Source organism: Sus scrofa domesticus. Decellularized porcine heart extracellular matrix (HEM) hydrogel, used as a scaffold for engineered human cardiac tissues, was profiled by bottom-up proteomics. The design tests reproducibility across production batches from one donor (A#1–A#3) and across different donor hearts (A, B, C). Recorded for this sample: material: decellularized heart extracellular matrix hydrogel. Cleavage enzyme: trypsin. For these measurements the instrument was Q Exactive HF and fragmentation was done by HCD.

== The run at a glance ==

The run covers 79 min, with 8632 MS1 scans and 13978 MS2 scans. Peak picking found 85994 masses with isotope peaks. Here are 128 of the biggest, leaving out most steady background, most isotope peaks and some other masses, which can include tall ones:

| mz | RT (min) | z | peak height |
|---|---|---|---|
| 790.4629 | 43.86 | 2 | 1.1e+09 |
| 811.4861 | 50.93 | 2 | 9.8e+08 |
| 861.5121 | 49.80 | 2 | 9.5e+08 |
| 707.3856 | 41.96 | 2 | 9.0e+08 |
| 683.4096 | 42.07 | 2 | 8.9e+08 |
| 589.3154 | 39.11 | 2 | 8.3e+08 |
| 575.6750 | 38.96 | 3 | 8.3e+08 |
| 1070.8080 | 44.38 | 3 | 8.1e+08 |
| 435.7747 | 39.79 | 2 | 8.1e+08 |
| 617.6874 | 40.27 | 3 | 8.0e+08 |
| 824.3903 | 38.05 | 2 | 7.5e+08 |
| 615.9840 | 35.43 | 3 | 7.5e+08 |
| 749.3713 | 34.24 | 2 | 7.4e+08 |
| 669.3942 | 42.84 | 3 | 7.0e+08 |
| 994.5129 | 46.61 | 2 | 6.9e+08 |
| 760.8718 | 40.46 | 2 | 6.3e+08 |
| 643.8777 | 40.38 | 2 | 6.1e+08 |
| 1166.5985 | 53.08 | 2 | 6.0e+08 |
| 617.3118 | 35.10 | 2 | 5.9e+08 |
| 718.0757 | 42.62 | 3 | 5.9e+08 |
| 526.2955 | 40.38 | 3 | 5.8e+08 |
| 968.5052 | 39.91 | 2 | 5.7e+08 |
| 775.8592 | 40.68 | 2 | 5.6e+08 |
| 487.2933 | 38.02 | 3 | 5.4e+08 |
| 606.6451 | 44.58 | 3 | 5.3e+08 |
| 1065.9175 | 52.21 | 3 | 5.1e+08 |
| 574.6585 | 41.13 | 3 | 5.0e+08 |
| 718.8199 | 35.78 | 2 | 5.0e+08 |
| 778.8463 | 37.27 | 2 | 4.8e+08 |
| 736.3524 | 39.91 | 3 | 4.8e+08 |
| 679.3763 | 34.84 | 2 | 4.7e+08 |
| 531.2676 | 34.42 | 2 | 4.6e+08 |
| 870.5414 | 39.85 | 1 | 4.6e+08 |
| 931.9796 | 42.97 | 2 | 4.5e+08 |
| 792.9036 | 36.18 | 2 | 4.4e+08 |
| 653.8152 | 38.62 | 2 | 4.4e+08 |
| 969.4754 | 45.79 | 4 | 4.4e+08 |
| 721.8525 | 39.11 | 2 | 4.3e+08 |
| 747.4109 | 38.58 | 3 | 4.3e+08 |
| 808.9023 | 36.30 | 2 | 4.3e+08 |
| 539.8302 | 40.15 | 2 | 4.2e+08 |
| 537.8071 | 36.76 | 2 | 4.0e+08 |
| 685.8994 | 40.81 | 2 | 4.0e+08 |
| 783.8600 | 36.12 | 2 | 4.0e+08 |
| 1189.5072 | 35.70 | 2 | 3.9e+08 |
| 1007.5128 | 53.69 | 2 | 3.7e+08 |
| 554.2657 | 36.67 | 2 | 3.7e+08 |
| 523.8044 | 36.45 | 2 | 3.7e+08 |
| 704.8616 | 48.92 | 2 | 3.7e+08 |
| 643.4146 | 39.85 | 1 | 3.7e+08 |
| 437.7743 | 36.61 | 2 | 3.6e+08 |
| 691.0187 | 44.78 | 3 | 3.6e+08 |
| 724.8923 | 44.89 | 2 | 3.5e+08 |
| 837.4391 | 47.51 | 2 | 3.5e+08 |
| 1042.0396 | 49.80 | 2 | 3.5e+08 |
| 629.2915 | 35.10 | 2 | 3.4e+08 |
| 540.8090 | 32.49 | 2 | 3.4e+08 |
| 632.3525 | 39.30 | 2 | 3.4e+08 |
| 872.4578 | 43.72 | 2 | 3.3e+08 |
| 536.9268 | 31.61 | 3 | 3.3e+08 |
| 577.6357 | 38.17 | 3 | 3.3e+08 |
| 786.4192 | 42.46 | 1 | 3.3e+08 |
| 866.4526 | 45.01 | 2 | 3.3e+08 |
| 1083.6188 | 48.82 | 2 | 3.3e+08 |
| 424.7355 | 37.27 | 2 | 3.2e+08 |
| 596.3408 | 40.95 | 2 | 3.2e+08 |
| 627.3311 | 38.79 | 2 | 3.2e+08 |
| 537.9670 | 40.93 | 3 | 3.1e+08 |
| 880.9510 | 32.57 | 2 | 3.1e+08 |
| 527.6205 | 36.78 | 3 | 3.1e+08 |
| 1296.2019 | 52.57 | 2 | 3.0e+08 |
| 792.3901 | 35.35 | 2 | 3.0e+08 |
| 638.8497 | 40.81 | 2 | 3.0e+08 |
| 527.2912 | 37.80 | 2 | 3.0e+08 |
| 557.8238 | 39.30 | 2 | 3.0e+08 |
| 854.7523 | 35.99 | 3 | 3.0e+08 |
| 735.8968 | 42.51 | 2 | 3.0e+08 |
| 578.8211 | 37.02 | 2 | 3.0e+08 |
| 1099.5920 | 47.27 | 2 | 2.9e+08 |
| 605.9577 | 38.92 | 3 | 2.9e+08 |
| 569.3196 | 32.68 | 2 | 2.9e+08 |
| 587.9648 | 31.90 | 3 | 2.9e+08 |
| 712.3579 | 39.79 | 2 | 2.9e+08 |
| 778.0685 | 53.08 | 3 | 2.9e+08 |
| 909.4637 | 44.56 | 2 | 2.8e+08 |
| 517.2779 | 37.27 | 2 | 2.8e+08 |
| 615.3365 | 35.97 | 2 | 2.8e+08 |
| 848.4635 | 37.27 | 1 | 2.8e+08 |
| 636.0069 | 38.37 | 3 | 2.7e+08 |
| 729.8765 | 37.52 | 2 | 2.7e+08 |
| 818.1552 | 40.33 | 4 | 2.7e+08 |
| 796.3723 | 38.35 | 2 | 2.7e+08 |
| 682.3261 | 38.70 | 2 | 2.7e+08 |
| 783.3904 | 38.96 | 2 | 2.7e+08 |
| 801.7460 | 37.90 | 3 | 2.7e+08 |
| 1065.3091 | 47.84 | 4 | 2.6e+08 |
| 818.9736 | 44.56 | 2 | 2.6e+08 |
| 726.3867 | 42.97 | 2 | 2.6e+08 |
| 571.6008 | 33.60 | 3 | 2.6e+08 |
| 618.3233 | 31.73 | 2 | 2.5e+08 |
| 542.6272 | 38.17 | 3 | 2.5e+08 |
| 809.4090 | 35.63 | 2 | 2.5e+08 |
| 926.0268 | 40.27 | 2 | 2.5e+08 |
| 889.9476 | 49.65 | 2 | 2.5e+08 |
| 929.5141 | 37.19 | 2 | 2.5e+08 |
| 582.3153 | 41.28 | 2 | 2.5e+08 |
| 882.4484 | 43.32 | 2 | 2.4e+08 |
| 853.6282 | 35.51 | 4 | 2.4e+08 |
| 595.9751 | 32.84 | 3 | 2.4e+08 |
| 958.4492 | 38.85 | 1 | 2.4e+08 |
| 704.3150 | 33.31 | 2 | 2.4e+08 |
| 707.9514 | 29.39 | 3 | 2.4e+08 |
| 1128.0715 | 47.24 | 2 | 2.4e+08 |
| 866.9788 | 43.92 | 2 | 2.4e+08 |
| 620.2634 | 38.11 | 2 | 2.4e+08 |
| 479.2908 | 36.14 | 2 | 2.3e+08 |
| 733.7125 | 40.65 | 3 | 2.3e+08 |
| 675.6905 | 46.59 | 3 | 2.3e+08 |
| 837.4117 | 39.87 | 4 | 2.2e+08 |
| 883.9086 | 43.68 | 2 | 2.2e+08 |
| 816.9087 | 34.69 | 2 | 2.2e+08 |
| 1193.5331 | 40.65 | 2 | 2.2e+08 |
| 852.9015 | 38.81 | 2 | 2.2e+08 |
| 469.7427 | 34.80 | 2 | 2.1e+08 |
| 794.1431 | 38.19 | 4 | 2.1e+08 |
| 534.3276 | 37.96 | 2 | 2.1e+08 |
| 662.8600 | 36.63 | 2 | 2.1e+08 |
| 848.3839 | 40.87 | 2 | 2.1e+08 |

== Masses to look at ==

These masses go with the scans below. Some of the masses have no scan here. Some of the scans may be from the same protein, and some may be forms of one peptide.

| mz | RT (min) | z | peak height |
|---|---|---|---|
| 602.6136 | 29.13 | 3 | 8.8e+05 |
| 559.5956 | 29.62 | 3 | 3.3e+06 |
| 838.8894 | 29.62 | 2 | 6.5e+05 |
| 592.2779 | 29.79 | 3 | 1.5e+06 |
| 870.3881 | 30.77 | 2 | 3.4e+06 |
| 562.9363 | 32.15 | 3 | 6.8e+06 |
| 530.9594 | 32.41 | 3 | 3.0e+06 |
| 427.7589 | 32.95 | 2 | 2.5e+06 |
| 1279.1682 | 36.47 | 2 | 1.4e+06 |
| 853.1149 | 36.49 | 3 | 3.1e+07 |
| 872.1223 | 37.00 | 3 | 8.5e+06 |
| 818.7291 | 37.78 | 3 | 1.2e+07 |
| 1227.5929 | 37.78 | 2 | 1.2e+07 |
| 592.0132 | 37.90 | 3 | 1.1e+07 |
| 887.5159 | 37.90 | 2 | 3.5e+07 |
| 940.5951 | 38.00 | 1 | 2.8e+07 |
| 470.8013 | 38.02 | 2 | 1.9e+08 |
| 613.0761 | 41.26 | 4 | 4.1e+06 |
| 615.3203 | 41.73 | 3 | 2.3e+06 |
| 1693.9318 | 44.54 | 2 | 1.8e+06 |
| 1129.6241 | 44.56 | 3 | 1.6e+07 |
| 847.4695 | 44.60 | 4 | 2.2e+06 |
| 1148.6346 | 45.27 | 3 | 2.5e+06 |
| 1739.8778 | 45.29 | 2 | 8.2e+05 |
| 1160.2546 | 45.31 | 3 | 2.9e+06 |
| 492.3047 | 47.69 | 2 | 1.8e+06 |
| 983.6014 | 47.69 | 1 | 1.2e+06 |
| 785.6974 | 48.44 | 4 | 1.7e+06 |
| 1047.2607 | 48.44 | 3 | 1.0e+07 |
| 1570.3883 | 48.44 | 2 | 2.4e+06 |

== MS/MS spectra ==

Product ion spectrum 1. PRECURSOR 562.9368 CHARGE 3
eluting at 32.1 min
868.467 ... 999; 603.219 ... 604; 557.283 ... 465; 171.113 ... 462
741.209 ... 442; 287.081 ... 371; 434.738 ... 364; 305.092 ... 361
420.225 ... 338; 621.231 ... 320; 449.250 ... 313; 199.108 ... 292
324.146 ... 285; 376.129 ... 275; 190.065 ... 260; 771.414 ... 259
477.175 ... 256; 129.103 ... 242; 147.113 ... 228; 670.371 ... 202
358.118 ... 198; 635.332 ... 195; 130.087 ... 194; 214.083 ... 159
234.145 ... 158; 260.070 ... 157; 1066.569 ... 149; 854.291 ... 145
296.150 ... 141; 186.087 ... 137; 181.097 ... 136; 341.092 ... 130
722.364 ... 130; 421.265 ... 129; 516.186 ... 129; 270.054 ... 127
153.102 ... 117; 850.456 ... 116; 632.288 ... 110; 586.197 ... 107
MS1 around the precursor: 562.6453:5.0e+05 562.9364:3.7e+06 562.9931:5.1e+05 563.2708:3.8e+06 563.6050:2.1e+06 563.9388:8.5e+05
Peptide call: (cam)-C(cam)SATGSPTPTIHWSK [75%]
Annotation:
- y1, 147.113
- y2, 234.145
- y3, 420.225
- y4, 557.283
- y5, 670.371
- y6, 771.414
- y7, 868.467
- y7^2+, 434.738
- y9, 1066.569
- b2, 305.092
- b3, 376.129
- b4, 477.175
- b6, 621.231
- y1-H2O, 129.103
- y1-NH3, 130.087
- y7-H2O, 850.456
- b2-H2O, 287.081
- b3-H2O, 358.118
- b5-H2O, 516.186
- b6-H2O, 603.219
- a1, 190.065
- int(PT-CO), 171.113
- int(PT-H2O), 181.097
- int(PT), 199.108
- int(HW-CO), 296.150
- int(HW), 324.146
- int(PTIH), 449.250
- int(PTIHW), 635.332
- int(PTIHWS), 722.364

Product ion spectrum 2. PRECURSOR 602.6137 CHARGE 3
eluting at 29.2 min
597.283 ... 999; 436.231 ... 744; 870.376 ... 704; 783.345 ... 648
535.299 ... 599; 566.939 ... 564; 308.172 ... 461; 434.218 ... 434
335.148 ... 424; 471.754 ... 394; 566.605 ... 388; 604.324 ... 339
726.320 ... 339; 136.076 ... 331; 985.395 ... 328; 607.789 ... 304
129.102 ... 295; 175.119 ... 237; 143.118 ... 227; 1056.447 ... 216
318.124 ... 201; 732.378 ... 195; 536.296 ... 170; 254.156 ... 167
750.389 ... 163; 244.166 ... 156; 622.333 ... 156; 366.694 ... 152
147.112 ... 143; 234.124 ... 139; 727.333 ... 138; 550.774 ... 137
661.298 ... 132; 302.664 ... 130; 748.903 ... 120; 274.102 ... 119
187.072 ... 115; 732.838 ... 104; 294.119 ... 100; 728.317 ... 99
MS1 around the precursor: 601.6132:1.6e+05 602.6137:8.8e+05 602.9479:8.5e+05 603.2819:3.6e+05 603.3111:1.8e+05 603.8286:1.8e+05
Peptide call: (cam)-LHQVSQADSGEYVC(cam)R [70%]; alternatively LH(cam)QVSQADSGEYVC(cam)R [5%]
These differ only in where the modification sits.
Annotation for the first candidate:
- y1, 175.119
- y2, 335.148
- y3, 434.218
- y4, 597.283
- y5, 726.320
- y6, 783.345
- y7, 870.376
- y9, 1056.447
- b2, 308.172
- b3, 436.231
- b4, 535.299
- b5, 622.333
- b6, 750.389
- y2-NH3, 318.124
- b5-H2O, 604.324
- b5-H2O^2+, 302.664
- b6-H2O, 732.378
- b6-H2O^2+, 366.694
- b13-H2O^2+, 727.333
- a1, 143.118
- int(AD), 187.072
- int(ADS), 274.102
- imm(Y), 136.076

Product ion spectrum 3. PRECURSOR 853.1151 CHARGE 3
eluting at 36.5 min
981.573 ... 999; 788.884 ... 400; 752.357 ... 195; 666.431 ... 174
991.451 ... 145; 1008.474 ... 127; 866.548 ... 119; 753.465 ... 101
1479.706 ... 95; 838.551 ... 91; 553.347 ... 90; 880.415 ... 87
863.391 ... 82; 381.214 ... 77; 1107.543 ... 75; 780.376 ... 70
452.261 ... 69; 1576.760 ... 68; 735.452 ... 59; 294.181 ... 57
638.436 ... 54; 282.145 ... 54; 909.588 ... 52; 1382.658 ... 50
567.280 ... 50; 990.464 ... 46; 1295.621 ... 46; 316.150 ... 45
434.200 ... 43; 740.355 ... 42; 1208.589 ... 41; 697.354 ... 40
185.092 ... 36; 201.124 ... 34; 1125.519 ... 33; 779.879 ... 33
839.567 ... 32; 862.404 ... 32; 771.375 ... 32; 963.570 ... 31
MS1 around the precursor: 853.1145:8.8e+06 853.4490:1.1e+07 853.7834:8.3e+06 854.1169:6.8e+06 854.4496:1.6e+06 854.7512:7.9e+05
Peptide call: LRSPVISIDPPSSTVQQGQDASFK [99%]
Annotation:
- y2, 294.181
- y3, 381.214
- y5, 567.280
- y7, 752.357
- y8, 880.415
- y9, 1008.474
- y10, 1107.543
- y11, 1208.589
- y12, 1295.621
- y13, 1382.658
- y14, 1479.706
- y14^2+, 740.355
- y15, 1576.760
- y15^2+, 788.884
- b5, 553.347
- b6, 666.431
- b7, 753.465
- b8, 866.548
- b9, 981.573
- y8-H2O, 862.404
- y8-NH3, 863.391
- y9-H2O, 990.464
- y9-NH3, 991.451
- y15-H2O^2+, 779.879
- y15-NH3^2+, 780.376
- b7-H2O, 735.452
- b9-H2O, 963.570
- a6, 638.436
- a8, 838.551
- int(SP), 185.092
- int(IS), 201.124
- int(PPS), 282.145
- int(SID), 316.150

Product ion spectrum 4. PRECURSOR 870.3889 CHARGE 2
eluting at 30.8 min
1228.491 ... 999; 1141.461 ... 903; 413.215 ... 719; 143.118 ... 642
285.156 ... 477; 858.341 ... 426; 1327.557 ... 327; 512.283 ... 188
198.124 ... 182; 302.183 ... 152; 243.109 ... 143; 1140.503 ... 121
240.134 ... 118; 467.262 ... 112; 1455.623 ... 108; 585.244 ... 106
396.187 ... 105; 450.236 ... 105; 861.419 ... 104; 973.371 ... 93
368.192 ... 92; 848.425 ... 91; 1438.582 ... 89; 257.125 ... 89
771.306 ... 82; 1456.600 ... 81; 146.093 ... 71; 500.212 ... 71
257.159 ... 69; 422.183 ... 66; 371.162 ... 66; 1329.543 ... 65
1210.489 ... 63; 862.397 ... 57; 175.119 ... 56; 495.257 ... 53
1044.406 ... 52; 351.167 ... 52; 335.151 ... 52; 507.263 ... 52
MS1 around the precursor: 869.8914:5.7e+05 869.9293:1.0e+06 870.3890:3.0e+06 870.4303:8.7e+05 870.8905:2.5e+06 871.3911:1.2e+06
Peptide call: (cam)-LNQVSPADSGEYSC(cam)R [65%]
Annotation:
- y1, 175.119
- y2, 335.151
- y3, 422.183
- y4, 585.244
- y6, 771.306
- y7, 858.341
- y8, 973.371
- y9, 1044.406
- y10, 1141.461
- y11, 1228.491
- y12, 1327.557
- y13, 1455.623
- b2, 285.156
- b3, 413.215
- b4, 512.283
- y11-H2O, 1210.489
- y13-NH3, 1438.582
- b3-NH3, 396.187
- b4-NH3, 495.257
- a1, 143.118
- a2, 257.159
- int(NQ), 243.109

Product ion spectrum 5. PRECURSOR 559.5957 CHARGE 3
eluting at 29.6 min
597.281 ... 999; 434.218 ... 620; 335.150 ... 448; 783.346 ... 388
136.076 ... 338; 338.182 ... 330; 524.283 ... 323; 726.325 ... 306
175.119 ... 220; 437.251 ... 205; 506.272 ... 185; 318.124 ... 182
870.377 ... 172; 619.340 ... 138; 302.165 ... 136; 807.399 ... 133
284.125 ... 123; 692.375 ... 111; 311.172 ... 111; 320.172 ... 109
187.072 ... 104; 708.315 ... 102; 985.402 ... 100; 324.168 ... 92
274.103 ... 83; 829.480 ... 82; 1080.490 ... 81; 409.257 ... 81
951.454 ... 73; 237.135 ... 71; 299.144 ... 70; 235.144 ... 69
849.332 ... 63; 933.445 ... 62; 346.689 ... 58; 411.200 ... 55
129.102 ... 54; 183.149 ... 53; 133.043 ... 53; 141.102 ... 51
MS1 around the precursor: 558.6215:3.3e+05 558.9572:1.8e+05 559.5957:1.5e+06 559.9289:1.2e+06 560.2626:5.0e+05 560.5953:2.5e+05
Peptide call: LSHVSPADSGEYVC(cam)R [99%]
Annotation:
- y1, 175.119
- y2, 335.150
- y3, 434.218
- y4, 597.281
- y4^2+, 299.144
- y5, 726.325
- y6, 783.346
- y7, 870.377
- y8, 985.402
- b3, 338.182
- b4, 437.251
- b5, 524.283
- b6^2+, 311.172
- b7, 692.375
- b7^2+, 346.689
- b8, 807.399
- b10, 951.454
- b11, 1080.490
- y2-NH3, 318.124
- y5-H2O, 708.315
- b3-H2O, 320.172
- b5-H2O, 506.272
- b6-H2O^2+, 302.165
- b10-H2O, 933.445
- a4, 409.257
- int(AD), 187.072
- int(HV), 237.135
- int(ADS), 274.103
- int(PAD), 284.125
- int(SHV), 324.168
- int(SHVS), 411.200
- imm(C(cam)), 133.043
- imm(Y), 136.076

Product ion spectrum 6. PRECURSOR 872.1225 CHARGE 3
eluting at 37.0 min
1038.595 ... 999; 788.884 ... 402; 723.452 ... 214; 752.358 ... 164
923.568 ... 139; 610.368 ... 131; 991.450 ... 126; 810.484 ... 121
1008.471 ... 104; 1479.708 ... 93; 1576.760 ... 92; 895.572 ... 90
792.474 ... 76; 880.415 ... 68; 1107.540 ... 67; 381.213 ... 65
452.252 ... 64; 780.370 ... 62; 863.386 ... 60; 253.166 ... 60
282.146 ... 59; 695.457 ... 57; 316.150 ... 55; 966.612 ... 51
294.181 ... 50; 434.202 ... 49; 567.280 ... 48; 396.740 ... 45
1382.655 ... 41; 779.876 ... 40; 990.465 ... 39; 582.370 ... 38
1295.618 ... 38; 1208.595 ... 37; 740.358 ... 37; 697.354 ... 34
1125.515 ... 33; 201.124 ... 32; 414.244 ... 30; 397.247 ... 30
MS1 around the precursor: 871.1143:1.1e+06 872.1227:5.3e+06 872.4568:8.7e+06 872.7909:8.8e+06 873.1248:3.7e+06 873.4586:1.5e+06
Relative to scan 3, the neutral mass is about 57.02 Da heavier. The peaks in common include scan 3's y10, y11, y12, y13, y14, y14^2+, y15 and y15^2+. Moved by the same mass: that scan's b5 to 610.368, b6 to 723.452, b7 to 810.484, b8 to 923.568, b9 to 1038.595.
Peptide call: (cam)-LRSPVISIDPPSSTVQQGQDASFK [75%]
Annotation:
- y2, 294.181
- y3, 381.213
- y4, 452.252
- y5, 567.280
- y7, 752.358
- y8, 880.415
- y9, 1008.471
- y10, 1107.540
- y11, 1208.595
- y12, 1295.618
- y13, 1382.655
- y14, 1479.708
- y14^2+, 740.358
- y15, 1576.760
- y15^2+, 788.884
- b3, 414.244
- b5, 610.368
- b6, 723.452
- b7, 810.484
- b8, 923.568
- b9, 1038.595
- y8-NH3, 863.386
- y9-H2O, 990.465
- y9-NH3, 991.450
- y15-H2O^2+, 779.876
- y15-NH3^2+, 780.370
- b7-H2O, 792.474
- b7-H2O^2+, 396.740
- a5, 582.370
- a6, 695.457
- a8, 895.572
- int(IS), 201.124
- int(PPS), 282.146
- int(SID), 316.150
- int(SPVI), 397.247

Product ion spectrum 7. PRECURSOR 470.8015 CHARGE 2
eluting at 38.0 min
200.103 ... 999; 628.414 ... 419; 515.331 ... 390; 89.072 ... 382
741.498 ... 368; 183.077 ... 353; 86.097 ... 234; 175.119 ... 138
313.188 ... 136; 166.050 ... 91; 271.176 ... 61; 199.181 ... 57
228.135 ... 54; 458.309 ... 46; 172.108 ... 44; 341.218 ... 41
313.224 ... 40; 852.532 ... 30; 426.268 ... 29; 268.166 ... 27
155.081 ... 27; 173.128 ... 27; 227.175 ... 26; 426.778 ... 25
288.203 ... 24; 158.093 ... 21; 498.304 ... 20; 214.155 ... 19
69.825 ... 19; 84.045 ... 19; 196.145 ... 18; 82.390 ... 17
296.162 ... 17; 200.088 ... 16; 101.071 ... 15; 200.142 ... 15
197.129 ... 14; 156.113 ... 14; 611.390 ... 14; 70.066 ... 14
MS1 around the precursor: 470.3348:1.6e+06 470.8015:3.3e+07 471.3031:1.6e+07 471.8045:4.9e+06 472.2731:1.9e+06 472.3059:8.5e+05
Peptide call: AQILGGILR [99%]
Annotation:
- y1, 175.119
- y2, 288.203
- y4, 458.309
- y5, 515.331
- y6, 628.414
- y7, 741.498
- b2, 200.103
- b3, 313.188
- b4, 426.268
- y1-NH3, 158.093
- y2-NH3, 271.176
- y5-NH3, 498.304
- y6-NH3, 611.390
- y8-NH3, 852.532
- b2-NH3, 183.077
- b3-NH3, 296.162
- a2, 172.108
- int(IL-CO), 199.181
- int(IL), 227.175
- int(LGG), 228.135
- int(ILGG), 341.218
- imm(Q-NH3), 84.045
- imm(L/I), 86.097
- imm(Q), 101.071

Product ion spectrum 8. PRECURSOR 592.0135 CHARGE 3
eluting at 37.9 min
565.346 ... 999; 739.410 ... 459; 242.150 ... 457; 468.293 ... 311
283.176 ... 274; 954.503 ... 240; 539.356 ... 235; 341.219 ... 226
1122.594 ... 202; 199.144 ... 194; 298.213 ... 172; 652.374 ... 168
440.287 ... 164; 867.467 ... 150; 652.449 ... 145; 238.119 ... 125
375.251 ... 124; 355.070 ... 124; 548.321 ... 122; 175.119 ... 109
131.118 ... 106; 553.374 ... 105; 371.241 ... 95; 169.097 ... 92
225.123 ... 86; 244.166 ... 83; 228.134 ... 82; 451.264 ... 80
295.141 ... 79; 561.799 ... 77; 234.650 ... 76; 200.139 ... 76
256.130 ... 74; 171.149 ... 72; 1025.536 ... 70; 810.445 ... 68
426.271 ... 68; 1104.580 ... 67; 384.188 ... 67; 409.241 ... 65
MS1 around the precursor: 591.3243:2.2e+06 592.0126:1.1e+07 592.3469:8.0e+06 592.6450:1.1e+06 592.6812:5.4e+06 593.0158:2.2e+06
Peptide call: IQVVVLPASGASSPPPVR [99%]
Annotation:
- y1, 175.119
- y3, 371.241
- y4, 468.293
- y4^2+, 234.650
- y5, 565.346
- y5^2+, 283.176
- y6, 652.374
- y7, 739.410
- y8, 810.445
- y9, 867.467
- y10, 954.503
- y11, 1025.536
- y12, 1122.594
- y12^2+, 561.799
- b2, 242.150
- b3, 341.219
- b4, 440.287
- b5, 539.356
- y4-NH3, 451.264
- y5-NH3, 548.321
- y12-H2O, 1104.580
- b2-NH3, 225.123
- int(PA), 169.097
- int(VV-CO), 171.149
- int(VV), 199.144
- int(QV-CO), 200.139
- int(QV), 228.134
- int(PAS-H2O), 238.119
- int(PAS), 256.130
- int(VVV), 298.213
- int(PASGA), 384.188
- int(QVVV), 426.271

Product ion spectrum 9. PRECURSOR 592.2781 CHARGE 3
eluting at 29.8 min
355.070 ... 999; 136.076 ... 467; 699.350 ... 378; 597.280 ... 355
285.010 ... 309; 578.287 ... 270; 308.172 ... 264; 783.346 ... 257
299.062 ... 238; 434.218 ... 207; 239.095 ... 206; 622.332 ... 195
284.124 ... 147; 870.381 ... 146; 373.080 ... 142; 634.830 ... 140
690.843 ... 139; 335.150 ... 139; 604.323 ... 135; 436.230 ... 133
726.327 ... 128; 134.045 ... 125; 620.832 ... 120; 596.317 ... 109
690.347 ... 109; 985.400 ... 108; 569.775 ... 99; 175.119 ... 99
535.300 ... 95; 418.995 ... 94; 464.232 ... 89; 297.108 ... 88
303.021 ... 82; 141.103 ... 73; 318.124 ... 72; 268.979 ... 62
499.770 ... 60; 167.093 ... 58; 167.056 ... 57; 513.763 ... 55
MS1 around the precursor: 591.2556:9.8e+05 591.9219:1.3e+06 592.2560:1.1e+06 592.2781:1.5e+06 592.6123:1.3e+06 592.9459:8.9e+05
Peptide call: (cam)-LHQVSPADSGEYVC(cam)R [65%]; alternatively LH(cam)QVSPADSGEYVC(cam)R [10%]
These differ only in where the modification sits.
Annotation for the first candidate:
- y1, 175.119
- y2, 335.150
- y3, 434.218
- y4, 597.280
- y5, 726.327
- y6, 783.346
- y7, 870.381
- y8, 985.400
- b2, 308.172
- b3, 436.230
- b4, 535.300
- b5, 622.332
- y2-NH3, 318.124
- b5-H2O, 604.323
- int(PAD), 284.124
- imm(Y), 136.076

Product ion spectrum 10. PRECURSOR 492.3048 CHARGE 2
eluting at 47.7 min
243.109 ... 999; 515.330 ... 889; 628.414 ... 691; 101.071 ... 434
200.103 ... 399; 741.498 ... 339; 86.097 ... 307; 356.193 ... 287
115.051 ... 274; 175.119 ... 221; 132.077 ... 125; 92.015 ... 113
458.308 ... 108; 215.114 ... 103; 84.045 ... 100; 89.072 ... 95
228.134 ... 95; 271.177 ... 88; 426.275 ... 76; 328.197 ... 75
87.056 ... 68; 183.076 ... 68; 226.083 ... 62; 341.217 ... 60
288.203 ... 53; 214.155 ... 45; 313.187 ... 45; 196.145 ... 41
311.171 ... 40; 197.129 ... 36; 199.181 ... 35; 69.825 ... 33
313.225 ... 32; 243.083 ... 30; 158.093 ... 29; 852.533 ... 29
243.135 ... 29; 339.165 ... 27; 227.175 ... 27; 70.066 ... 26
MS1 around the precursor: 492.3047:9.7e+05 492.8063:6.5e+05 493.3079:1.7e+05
Against scan 7, the neutral mass is about 43.01 Da heavier. Recurring here: scan 7's y1, y2, y4, y5, y6 and y7. Shifted by that mass: scan 7's b2 to 243.109, b3 to 356.193.
Peptide call: (carb)-AQILGGILR [85%]
Annotation:
- y1, 175.119
- y2, 288.203
- y4, 458.308
- y5, 515.330
- y6, 628.414
- y7, 741.498
- b1, 115.051
- b2, 243.109
- b3, 356.193
- y1-NH3, 158.093
- y2-NH3, 271.177
- y8-NH3, 852.533
- b2-NH3, 226.083
- b3-NH3, 339.165
- a1, 87.056
- a2, 215.114
- a3, 328.197
- int(IL-CO), 199.181
- int(IL), 227.175
- int(LGG), 228.134
- int(ILGG), 341.217
- imm(Q-NH3), 84.045
- imm(L/I), 86.097
- imm(Q), 101.071

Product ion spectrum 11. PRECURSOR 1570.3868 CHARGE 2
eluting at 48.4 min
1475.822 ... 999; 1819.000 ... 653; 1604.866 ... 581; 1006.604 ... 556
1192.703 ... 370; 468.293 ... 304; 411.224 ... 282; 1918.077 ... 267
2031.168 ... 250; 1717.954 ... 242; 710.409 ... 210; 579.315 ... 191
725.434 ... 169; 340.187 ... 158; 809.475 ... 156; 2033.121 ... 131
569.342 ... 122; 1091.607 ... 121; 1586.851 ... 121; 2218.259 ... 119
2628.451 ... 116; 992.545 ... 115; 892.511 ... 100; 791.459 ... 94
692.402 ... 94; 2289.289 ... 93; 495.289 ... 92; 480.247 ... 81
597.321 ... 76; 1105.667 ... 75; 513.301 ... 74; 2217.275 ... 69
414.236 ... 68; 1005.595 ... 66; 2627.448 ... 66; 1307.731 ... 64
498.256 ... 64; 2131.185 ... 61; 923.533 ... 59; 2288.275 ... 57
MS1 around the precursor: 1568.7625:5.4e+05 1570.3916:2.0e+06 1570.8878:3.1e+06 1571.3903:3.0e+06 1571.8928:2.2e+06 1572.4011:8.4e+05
Peptide call: IVGGSVPLEASVLVTIEPADSVPALGVTPPVR [99%]
Annotation:
- y4, 468.293
- y5, 569.342
- y7, 725.434
- y10, 1006.604
- y11, 1105.667
- y12, 1192.703
- y13, 1307.731
- y15, 1475.822
- y16, 1604.866
- y17, 1717.954
- y18, 1819.000
- y19, 1918.077
- y20, 2031.168
- y22, 2217.275
- y23, 2288.275
- y26, 2627.448
- b5, 414.236
- b6, 513.301
- b10, 923.533
- y9-NH3, 892.511
- y16-H2O, 1586.851
- b6-H2O, 495.289
- b11-H2O, 992.545
- b12-H2O, 1091.607
- int(PLE), 340.187
- int(PLEA), 411.224
- int(PLEAS), 498.256
- int(PLEASV), 597.321
- y23 isotope, 2289.289
- y26 isotope, 2628.451

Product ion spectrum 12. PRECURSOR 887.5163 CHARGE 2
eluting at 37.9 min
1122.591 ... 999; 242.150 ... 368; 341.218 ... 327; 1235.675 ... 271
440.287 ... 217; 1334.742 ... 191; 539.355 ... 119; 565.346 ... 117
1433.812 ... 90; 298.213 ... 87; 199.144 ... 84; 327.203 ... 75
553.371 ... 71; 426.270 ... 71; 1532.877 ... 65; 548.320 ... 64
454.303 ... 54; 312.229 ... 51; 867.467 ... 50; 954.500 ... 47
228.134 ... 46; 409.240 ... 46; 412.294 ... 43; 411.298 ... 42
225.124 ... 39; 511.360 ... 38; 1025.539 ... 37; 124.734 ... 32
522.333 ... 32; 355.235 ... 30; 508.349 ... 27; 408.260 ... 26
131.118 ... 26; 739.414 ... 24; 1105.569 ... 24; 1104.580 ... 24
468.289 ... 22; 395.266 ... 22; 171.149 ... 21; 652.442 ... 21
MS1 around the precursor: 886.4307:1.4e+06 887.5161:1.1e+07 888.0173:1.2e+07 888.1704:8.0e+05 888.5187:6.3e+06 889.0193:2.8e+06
The same neutral mass as scan 8, at another charge and at about the same time. Recurring here: scan 8's b5, y4, y5, y7, y9, y10, y11 and y12.
Peptide call: IQVVVLPASGASSPPPVR [99%]
Annotation:
- y4, 468.289
- y5, 565.346
- y7, 739.414
- y9, 867.467
- y10, 954.500
- y11, 1025.539
- y12, 1122.591
- y13, 1235.675
- y14, 1334.742
- y15, 1433.812
- y16, 1532.877
- b2, 242.150
- b3, 341.218
- b4, 440.287
- b5, 539.355
- b6, 652.442
- y5-NH3, 548.320
- y12-H2O, 1104.580
- y12-NH3, 1105.569
- b2-NH3, 225.124
- b5-NH3, 522.333
- a4, 412.294
- a5, 511.360
- int(VV-CO), 171.149
- int(VV), 199.144
- int(QV), 228.134
- int(VVV), 298.213
- int(VVL), 312.229
- int(QVV), 327.203
- int(VVVL), 411.298
- int(QVVV), 426.270

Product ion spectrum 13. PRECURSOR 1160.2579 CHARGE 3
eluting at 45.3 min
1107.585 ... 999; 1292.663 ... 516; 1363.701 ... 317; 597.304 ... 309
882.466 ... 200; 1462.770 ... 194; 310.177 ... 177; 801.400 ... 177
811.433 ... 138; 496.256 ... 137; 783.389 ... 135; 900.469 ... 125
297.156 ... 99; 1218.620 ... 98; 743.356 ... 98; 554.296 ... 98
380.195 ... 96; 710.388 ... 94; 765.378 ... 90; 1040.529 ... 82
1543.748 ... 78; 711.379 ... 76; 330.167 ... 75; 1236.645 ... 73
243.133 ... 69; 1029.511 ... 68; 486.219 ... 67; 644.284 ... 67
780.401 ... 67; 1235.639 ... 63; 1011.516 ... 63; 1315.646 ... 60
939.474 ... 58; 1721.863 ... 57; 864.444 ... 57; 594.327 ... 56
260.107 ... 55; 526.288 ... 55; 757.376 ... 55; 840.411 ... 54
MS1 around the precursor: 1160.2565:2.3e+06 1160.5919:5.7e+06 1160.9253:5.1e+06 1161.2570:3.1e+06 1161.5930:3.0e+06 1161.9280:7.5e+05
Peptide call: IESSSPTVVEGQTLDLTC(cam)VVAGQPQATITWYK [99%]
Annotation:
- y2, 310.177
- y3, 496.256
- y4, 597.304
- y5, 710.388
- y6, 811.433
- y7, 882.466
- y9, 1107.585
- y9^2+, 554.296
- y10, 1235.639
- y11, 1292.663
- y12, 1363.701
- y13, 1462.770
- y15, 1721.863
- b2, 243.133
- b3, 330.167
- b8, 801.400
- b9, 900.469
- b10, 1029.511
- b13, 1315.646
- b15, 1543.748
- y10-NH3, 1218.620
- b5-H2O, 486.219
- b8-H2O, 783.389
- int(C(cam)V), 260.107
- int(PQA), 297.156
- int(PTVVE), 526.288
- y10 isotope, 1236.645

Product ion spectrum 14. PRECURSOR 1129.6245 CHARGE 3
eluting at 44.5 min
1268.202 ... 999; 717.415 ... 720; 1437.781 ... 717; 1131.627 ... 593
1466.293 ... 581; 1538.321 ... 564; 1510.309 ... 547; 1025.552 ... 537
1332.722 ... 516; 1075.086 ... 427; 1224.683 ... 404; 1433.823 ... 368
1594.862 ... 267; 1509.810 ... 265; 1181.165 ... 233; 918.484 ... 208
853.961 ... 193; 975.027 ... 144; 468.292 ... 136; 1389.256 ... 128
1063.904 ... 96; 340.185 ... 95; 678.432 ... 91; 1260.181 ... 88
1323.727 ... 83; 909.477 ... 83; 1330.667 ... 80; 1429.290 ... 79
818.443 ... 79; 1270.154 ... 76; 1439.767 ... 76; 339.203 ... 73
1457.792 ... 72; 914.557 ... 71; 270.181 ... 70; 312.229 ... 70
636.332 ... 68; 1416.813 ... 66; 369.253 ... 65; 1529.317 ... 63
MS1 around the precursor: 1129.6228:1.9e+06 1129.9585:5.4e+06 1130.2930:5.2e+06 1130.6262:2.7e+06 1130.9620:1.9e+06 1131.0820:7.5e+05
Peptide call: VVLGSGPLESSVLVTIEASDSGTGSIPRPIPPVR [99%]
Annotation:
- y4, 468.292
- y6, 678.432
- y14, 1433.823
- y14^2+, 717.415
- y16^2+, 818.443
- y17^2+, 853.961
- y18^2+, 918.484
- y19^2+, 975.027
- y20^2+, 1025.552
- y21^2+, 1075.086
- y22^2+, 1131.627
- y23^2+, 1181.165
- y24^2+, 1224.683
- y25^2+, 1268.202
- y26^2+, 1332.722
- y27^2+, 1389.256
- y28^2+, 1437.781
- y29^2+, 1466.293
- y30^2+, 1509.810
- y31^2+, 1538.321
- y32^2+, 1594.862
- b3, 312.229
- b4, 369.253
- y8-NH3, 914.557
- y18-H2O^2+, 909.477
- y29-NH3^2+, 1457.792
- y31-H2O^2+, 1529.317
- int(VLG), 270.181
- int(PLE), 340.185
- y30^2+ isotope, 1510.309

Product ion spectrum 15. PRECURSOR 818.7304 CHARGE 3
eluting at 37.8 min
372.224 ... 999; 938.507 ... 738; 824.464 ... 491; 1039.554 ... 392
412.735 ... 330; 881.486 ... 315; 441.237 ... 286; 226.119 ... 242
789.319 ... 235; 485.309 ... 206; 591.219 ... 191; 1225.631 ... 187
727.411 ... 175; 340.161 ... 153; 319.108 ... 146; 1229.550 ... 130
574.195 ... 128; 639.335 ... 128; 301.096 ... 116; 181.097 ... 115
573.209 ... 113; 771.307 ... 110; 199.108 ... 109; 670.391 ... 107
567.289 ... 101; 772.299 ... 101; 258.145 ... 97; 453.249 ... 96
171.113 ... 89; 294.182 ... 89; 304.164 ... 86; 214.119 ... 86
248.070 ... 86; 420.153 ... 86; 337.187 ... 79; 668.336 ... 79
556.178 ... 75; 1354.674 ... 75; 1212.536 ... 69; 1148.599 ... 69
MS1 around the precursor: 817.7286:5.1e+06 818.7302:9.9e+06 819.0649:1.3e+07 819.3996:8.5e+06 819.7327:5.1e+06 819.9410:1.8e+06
Peptide call: C(cam)SATGNPTPTLEWTGGPGGQLPQK [99%]
Annotation:
- y3, 372.224
- y4, 485.309
- y6, 670.391
- y7, 727.411
- y8, 824.464
- y8^2+, 412.735
- y9, 881.486
- y10, 938.507
- y11, 1039.554
- y12, 1225.631
- y13, 1354.674
- b2, 248.070
- b3, 319.108
- b4, 420.153
- b6, 591.219
- b8, 789.319
- b12, 1229.550
- y2-NH3, 258.145
- b3-H2O, 301.096
- b6-H2O, 573.209
- b6-NH3, 574.195
- b8-H2O, 771.307
- b8-NH3, 772.299
- int(PT-CO), 171.113
- int(PT-H2O), 181.097
- int(PT), 199.108
- int(PQ), 226.119
- int(PGGQ), 340.161
- int(PTLE), 441.237
- int(PGGQL), 453.249
- int(PTPTLE), 639.335

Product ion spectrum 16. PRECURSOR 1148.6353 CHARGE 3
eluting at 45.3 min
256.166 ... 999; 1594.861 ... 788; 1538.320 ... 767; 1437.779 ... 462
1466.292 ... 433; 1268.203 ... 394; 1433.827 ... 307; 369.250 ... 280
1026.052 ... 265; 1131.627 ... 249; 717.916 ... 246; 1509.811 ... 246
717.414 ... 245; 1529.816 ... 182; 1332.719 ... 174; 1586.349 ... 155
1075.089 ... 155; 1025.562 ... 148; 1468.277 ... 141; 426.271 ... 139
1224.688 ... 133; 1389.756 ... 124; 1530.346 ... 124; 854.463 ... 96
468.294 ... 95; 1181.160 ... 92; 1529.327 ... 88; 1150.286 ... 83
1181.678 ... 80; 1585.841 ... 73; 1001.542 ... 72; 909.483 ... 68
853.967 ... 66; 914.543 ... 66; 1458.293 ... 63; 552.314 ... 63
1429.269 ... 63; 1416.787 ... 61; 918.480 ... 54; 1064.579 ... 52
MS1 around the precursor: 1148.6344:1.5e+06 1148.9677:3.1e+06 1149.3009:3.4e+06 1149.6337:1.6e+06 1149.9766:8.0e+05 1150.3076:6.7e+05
Against scan 14, the neutral mass is about 57.03 Da heavier. The peaks in common include that scan's y24^2+, y25^2+, y26^2+, y28^2+, y29^2+, y30^2+, y31^2+ and y32^2+.
Peptide call: (cam)-VVLGSGPLESSVLVTIEASDSGTGSIPRPIPPVR [70%]
Annotation:
- y4, 468.294
- y14, 1433.827
- y14^2+, 717.414
- y17^2+, 853.967
- y18^2+, 918.480
- y20^2+, 1025.562
- y21^2+, 1075.089
- y22^2+, 1131.627
- y23^2+, 1181.160
- y24^2+, 1224.688
- y25^2+, 1268.203
- y26^2+, 1332.719
- y28^2+, 1437.779
- y29^2+, 1466.292
- y30^2+, 1509.811
- y31^2+, 1538.320
- y32^2+, 1594.861
- b2, 256.166
- b3, 369.250
- b4, 426.271
- b32^2+, 1585.841
- y14-NH3, 1416.787
- y18-H2O^2+, 909.483
- y28-NH3^2+, 1429.269
- y31-H2O^2+, 1529.327
- y31-NH3^2+, 1529.816
- y32-NH3^2+, 1586.349
- b6-H2O, 552.314
- y14^2+ isotope, 717.916
- y17^2+ isotope, 854.463

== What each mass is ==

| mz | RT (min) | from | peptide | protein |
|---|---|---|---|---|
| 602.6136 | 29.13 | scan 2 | (cam)-LHQVSQADSGEYVC(cam)R (uncertain) | Basement membrane-specific heparan sulfate proteoglycan core protein (A0A481BCW8), if the peptide is right |
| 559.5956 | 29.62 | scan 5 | LSHVSPADSGEYVC(cam)R | Basement membrane-specific heparan sulfate proteoglycan core protein (A0A481BCW8) |
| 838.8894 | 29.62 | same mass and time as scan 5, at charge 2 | LSHVSPADSGEYVC(cam)R | Basement membrane-specific heparan sulfate proteoglycan core protein (A0A481BCW8) |
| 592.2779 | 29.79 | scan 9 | (cam)-LHQVSPADSGEYVC(cam)R (uncertain) | Basement membrane-specific heparan sulfate proteoglycan core protein (A0A481BCW8), if the peptide is right |
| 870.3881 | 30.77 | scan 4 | (cam)-LNQVSPADSGEYSC(cam)R (uncertain) | Basement membrane-specific heparan sulfate proteoglycan core protein (A0A481BCW8), if the peptide is right |
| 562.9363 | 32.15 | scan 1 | (cam)-C(cam)SATGSPTPTIHWSK (uncertain) | Basement membrane-specific heparan sulfate proteoglycan core protein (A0A481BCW8), if the peptide is right |
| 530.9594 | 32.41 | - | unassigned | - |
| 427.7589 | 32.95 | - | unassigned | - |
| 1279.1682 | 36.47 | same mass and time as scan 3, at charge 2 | LRSPVISIDPPSSTVQQGQDASFK | Basement membrane-specific heparan sulfate proteoglycan core protein (A0A481BCW8) |
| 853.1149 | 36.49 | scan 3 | LRSPVISIDPPSSTVQQGQDASFK | Basement membrane-specific heparan sulfate proteoglycan core protein (A0A481BCW8) |
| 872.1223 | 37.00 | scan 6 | (cam)-LRSPVISIDPPSSTVQQGQDASFK (uncertain) | Basement membrane-specific heparan sulfate proteoglycan core protein (A0A481BCW8), if the peptide is right |
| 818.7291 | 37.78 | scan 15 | C(cam)SATGNPTPTLEWTGGPGGQLPQK | Basement membrane-specific heparan sulfate proteoglycan core protein (A0A481BCW8) |
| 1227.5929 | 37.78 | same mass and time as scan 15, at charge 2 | C(cam)SATGNPTPTLEWTGGPGGQLPQK | Basement membrane-specific heparan sulfate proteoglycan core protein (A0A481BCW8) |
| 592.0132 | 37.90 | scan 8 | IQVVVLPASGASSPPPVR | Basement membrane-specific heparan sulfate proteoglycan core protein (A0A481BCW8) |
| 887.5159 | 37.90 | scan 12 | IQVVVLPASGASSPPPVR | Basement membrane-specific heparan sulfate proteoglycan core protein (A0A481BCW8) |
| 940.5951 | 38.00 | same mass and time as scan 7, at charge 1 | AQILGGILR | Basement membrane-specific heparan sulfate proteoglycan core protein (A0A481BCW8) |
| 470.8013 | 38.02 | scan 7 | AQILGGILR | Basement membrane-specific heparan sulfate proteoglycan core protein (A0A481BCW8) |
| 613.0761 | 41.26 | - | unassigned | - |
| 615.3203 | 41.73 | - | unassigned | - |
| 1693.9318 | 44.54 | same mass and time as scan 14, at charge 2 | VVLGSGPLESSVLVTIEASDSGTGSIPRPIPPVR | Basement membrane-specific heparan sulfate proteoglycan core protein (A0A481BCW8) |
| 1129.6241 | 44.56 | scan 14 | VVLGSGPLESSVLVTIEASDSGTGSIPRPIPPVR | Basement membrane-specific heparan sulfate proteoglycan core protein (A0A481BCW8) |
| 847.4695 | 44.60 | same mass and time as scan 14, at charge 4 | VVLGSGPLESSVLVTIEASDSGTGSIPRPIPPVR | Basement membrane-specific heparan sulfate proteoglycan core protein (A0A481BCW8) |
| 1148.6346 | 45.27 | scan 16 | (cam)-VVLGSGPLESSVLVTIEASDSGTGSIPRPIPPVR (uncertain) | Basement membrane-specific heparan sulfate proteoglycan core protein (A0A481BCW8), if the peptide is right |
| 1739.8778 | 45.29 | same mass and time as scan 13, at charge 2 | IESSSPTVVEGQTLDLTC(cam)VVAGQPQATITWYK | Basement membrane-specific heparan sulfate proteoglycan core protein (A0A481BCW8) |
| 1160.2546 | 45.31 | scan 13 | IESSSPTVVEGQTLDLTC(cam)VVAGQPQATITWYK | Basement membrane-specific heparan sulfate proteoglycan core protein (A0A481BCW8) |
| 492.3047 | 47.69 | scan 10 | (carb)-AQILGGILR | Basement membrane-specific heparan sulfate proteoglycan core protein (A0A481BCW8) |
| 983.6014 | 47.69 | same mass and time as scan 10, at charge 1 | (carb)-AQILGGILR | Basement membrane-specific heparan sulfate proteoglycan core protein (A0A481BCW8) |
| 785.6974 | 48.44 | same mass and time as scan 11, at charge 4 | IVGGSVPLEASVLVTIEPADSVPALGVTPPVR | Basement membrane-specific heparan sulfate proteoglycan core protein (A0A481BCW8) |
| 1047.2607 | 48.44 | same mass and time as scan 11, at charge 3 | IVGGSVPLEASVLVTIEPADSVPALGVTPPVR | Basement membrane-specific heparan sulfate proteoglycan core protein (A0A481BCW8) |
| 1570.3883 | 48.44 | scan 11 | IVGGSVPLEASVLVTIEPADSVPALGVTPPVR | Basement membrane-specific heparan sulfate proteoglycan core protein (A0A481BCW8) |

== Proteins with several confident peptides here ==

- Scans 3, 5, 7, 8, 10, 11, 12, 13, 14 and 15: 8 peptides of Basement membrane-specific heparan sulfate proteoglycan core protein (A0A481BCW8). These scans cover residues 1891-1923, 2042-2059, 2109-2123, 2229-2262, 2422-2453, 2647-2678 and 3032-3055 of its 4403 residues. Scans 1, 2, 4, 6, 9 and 16 may belong here too.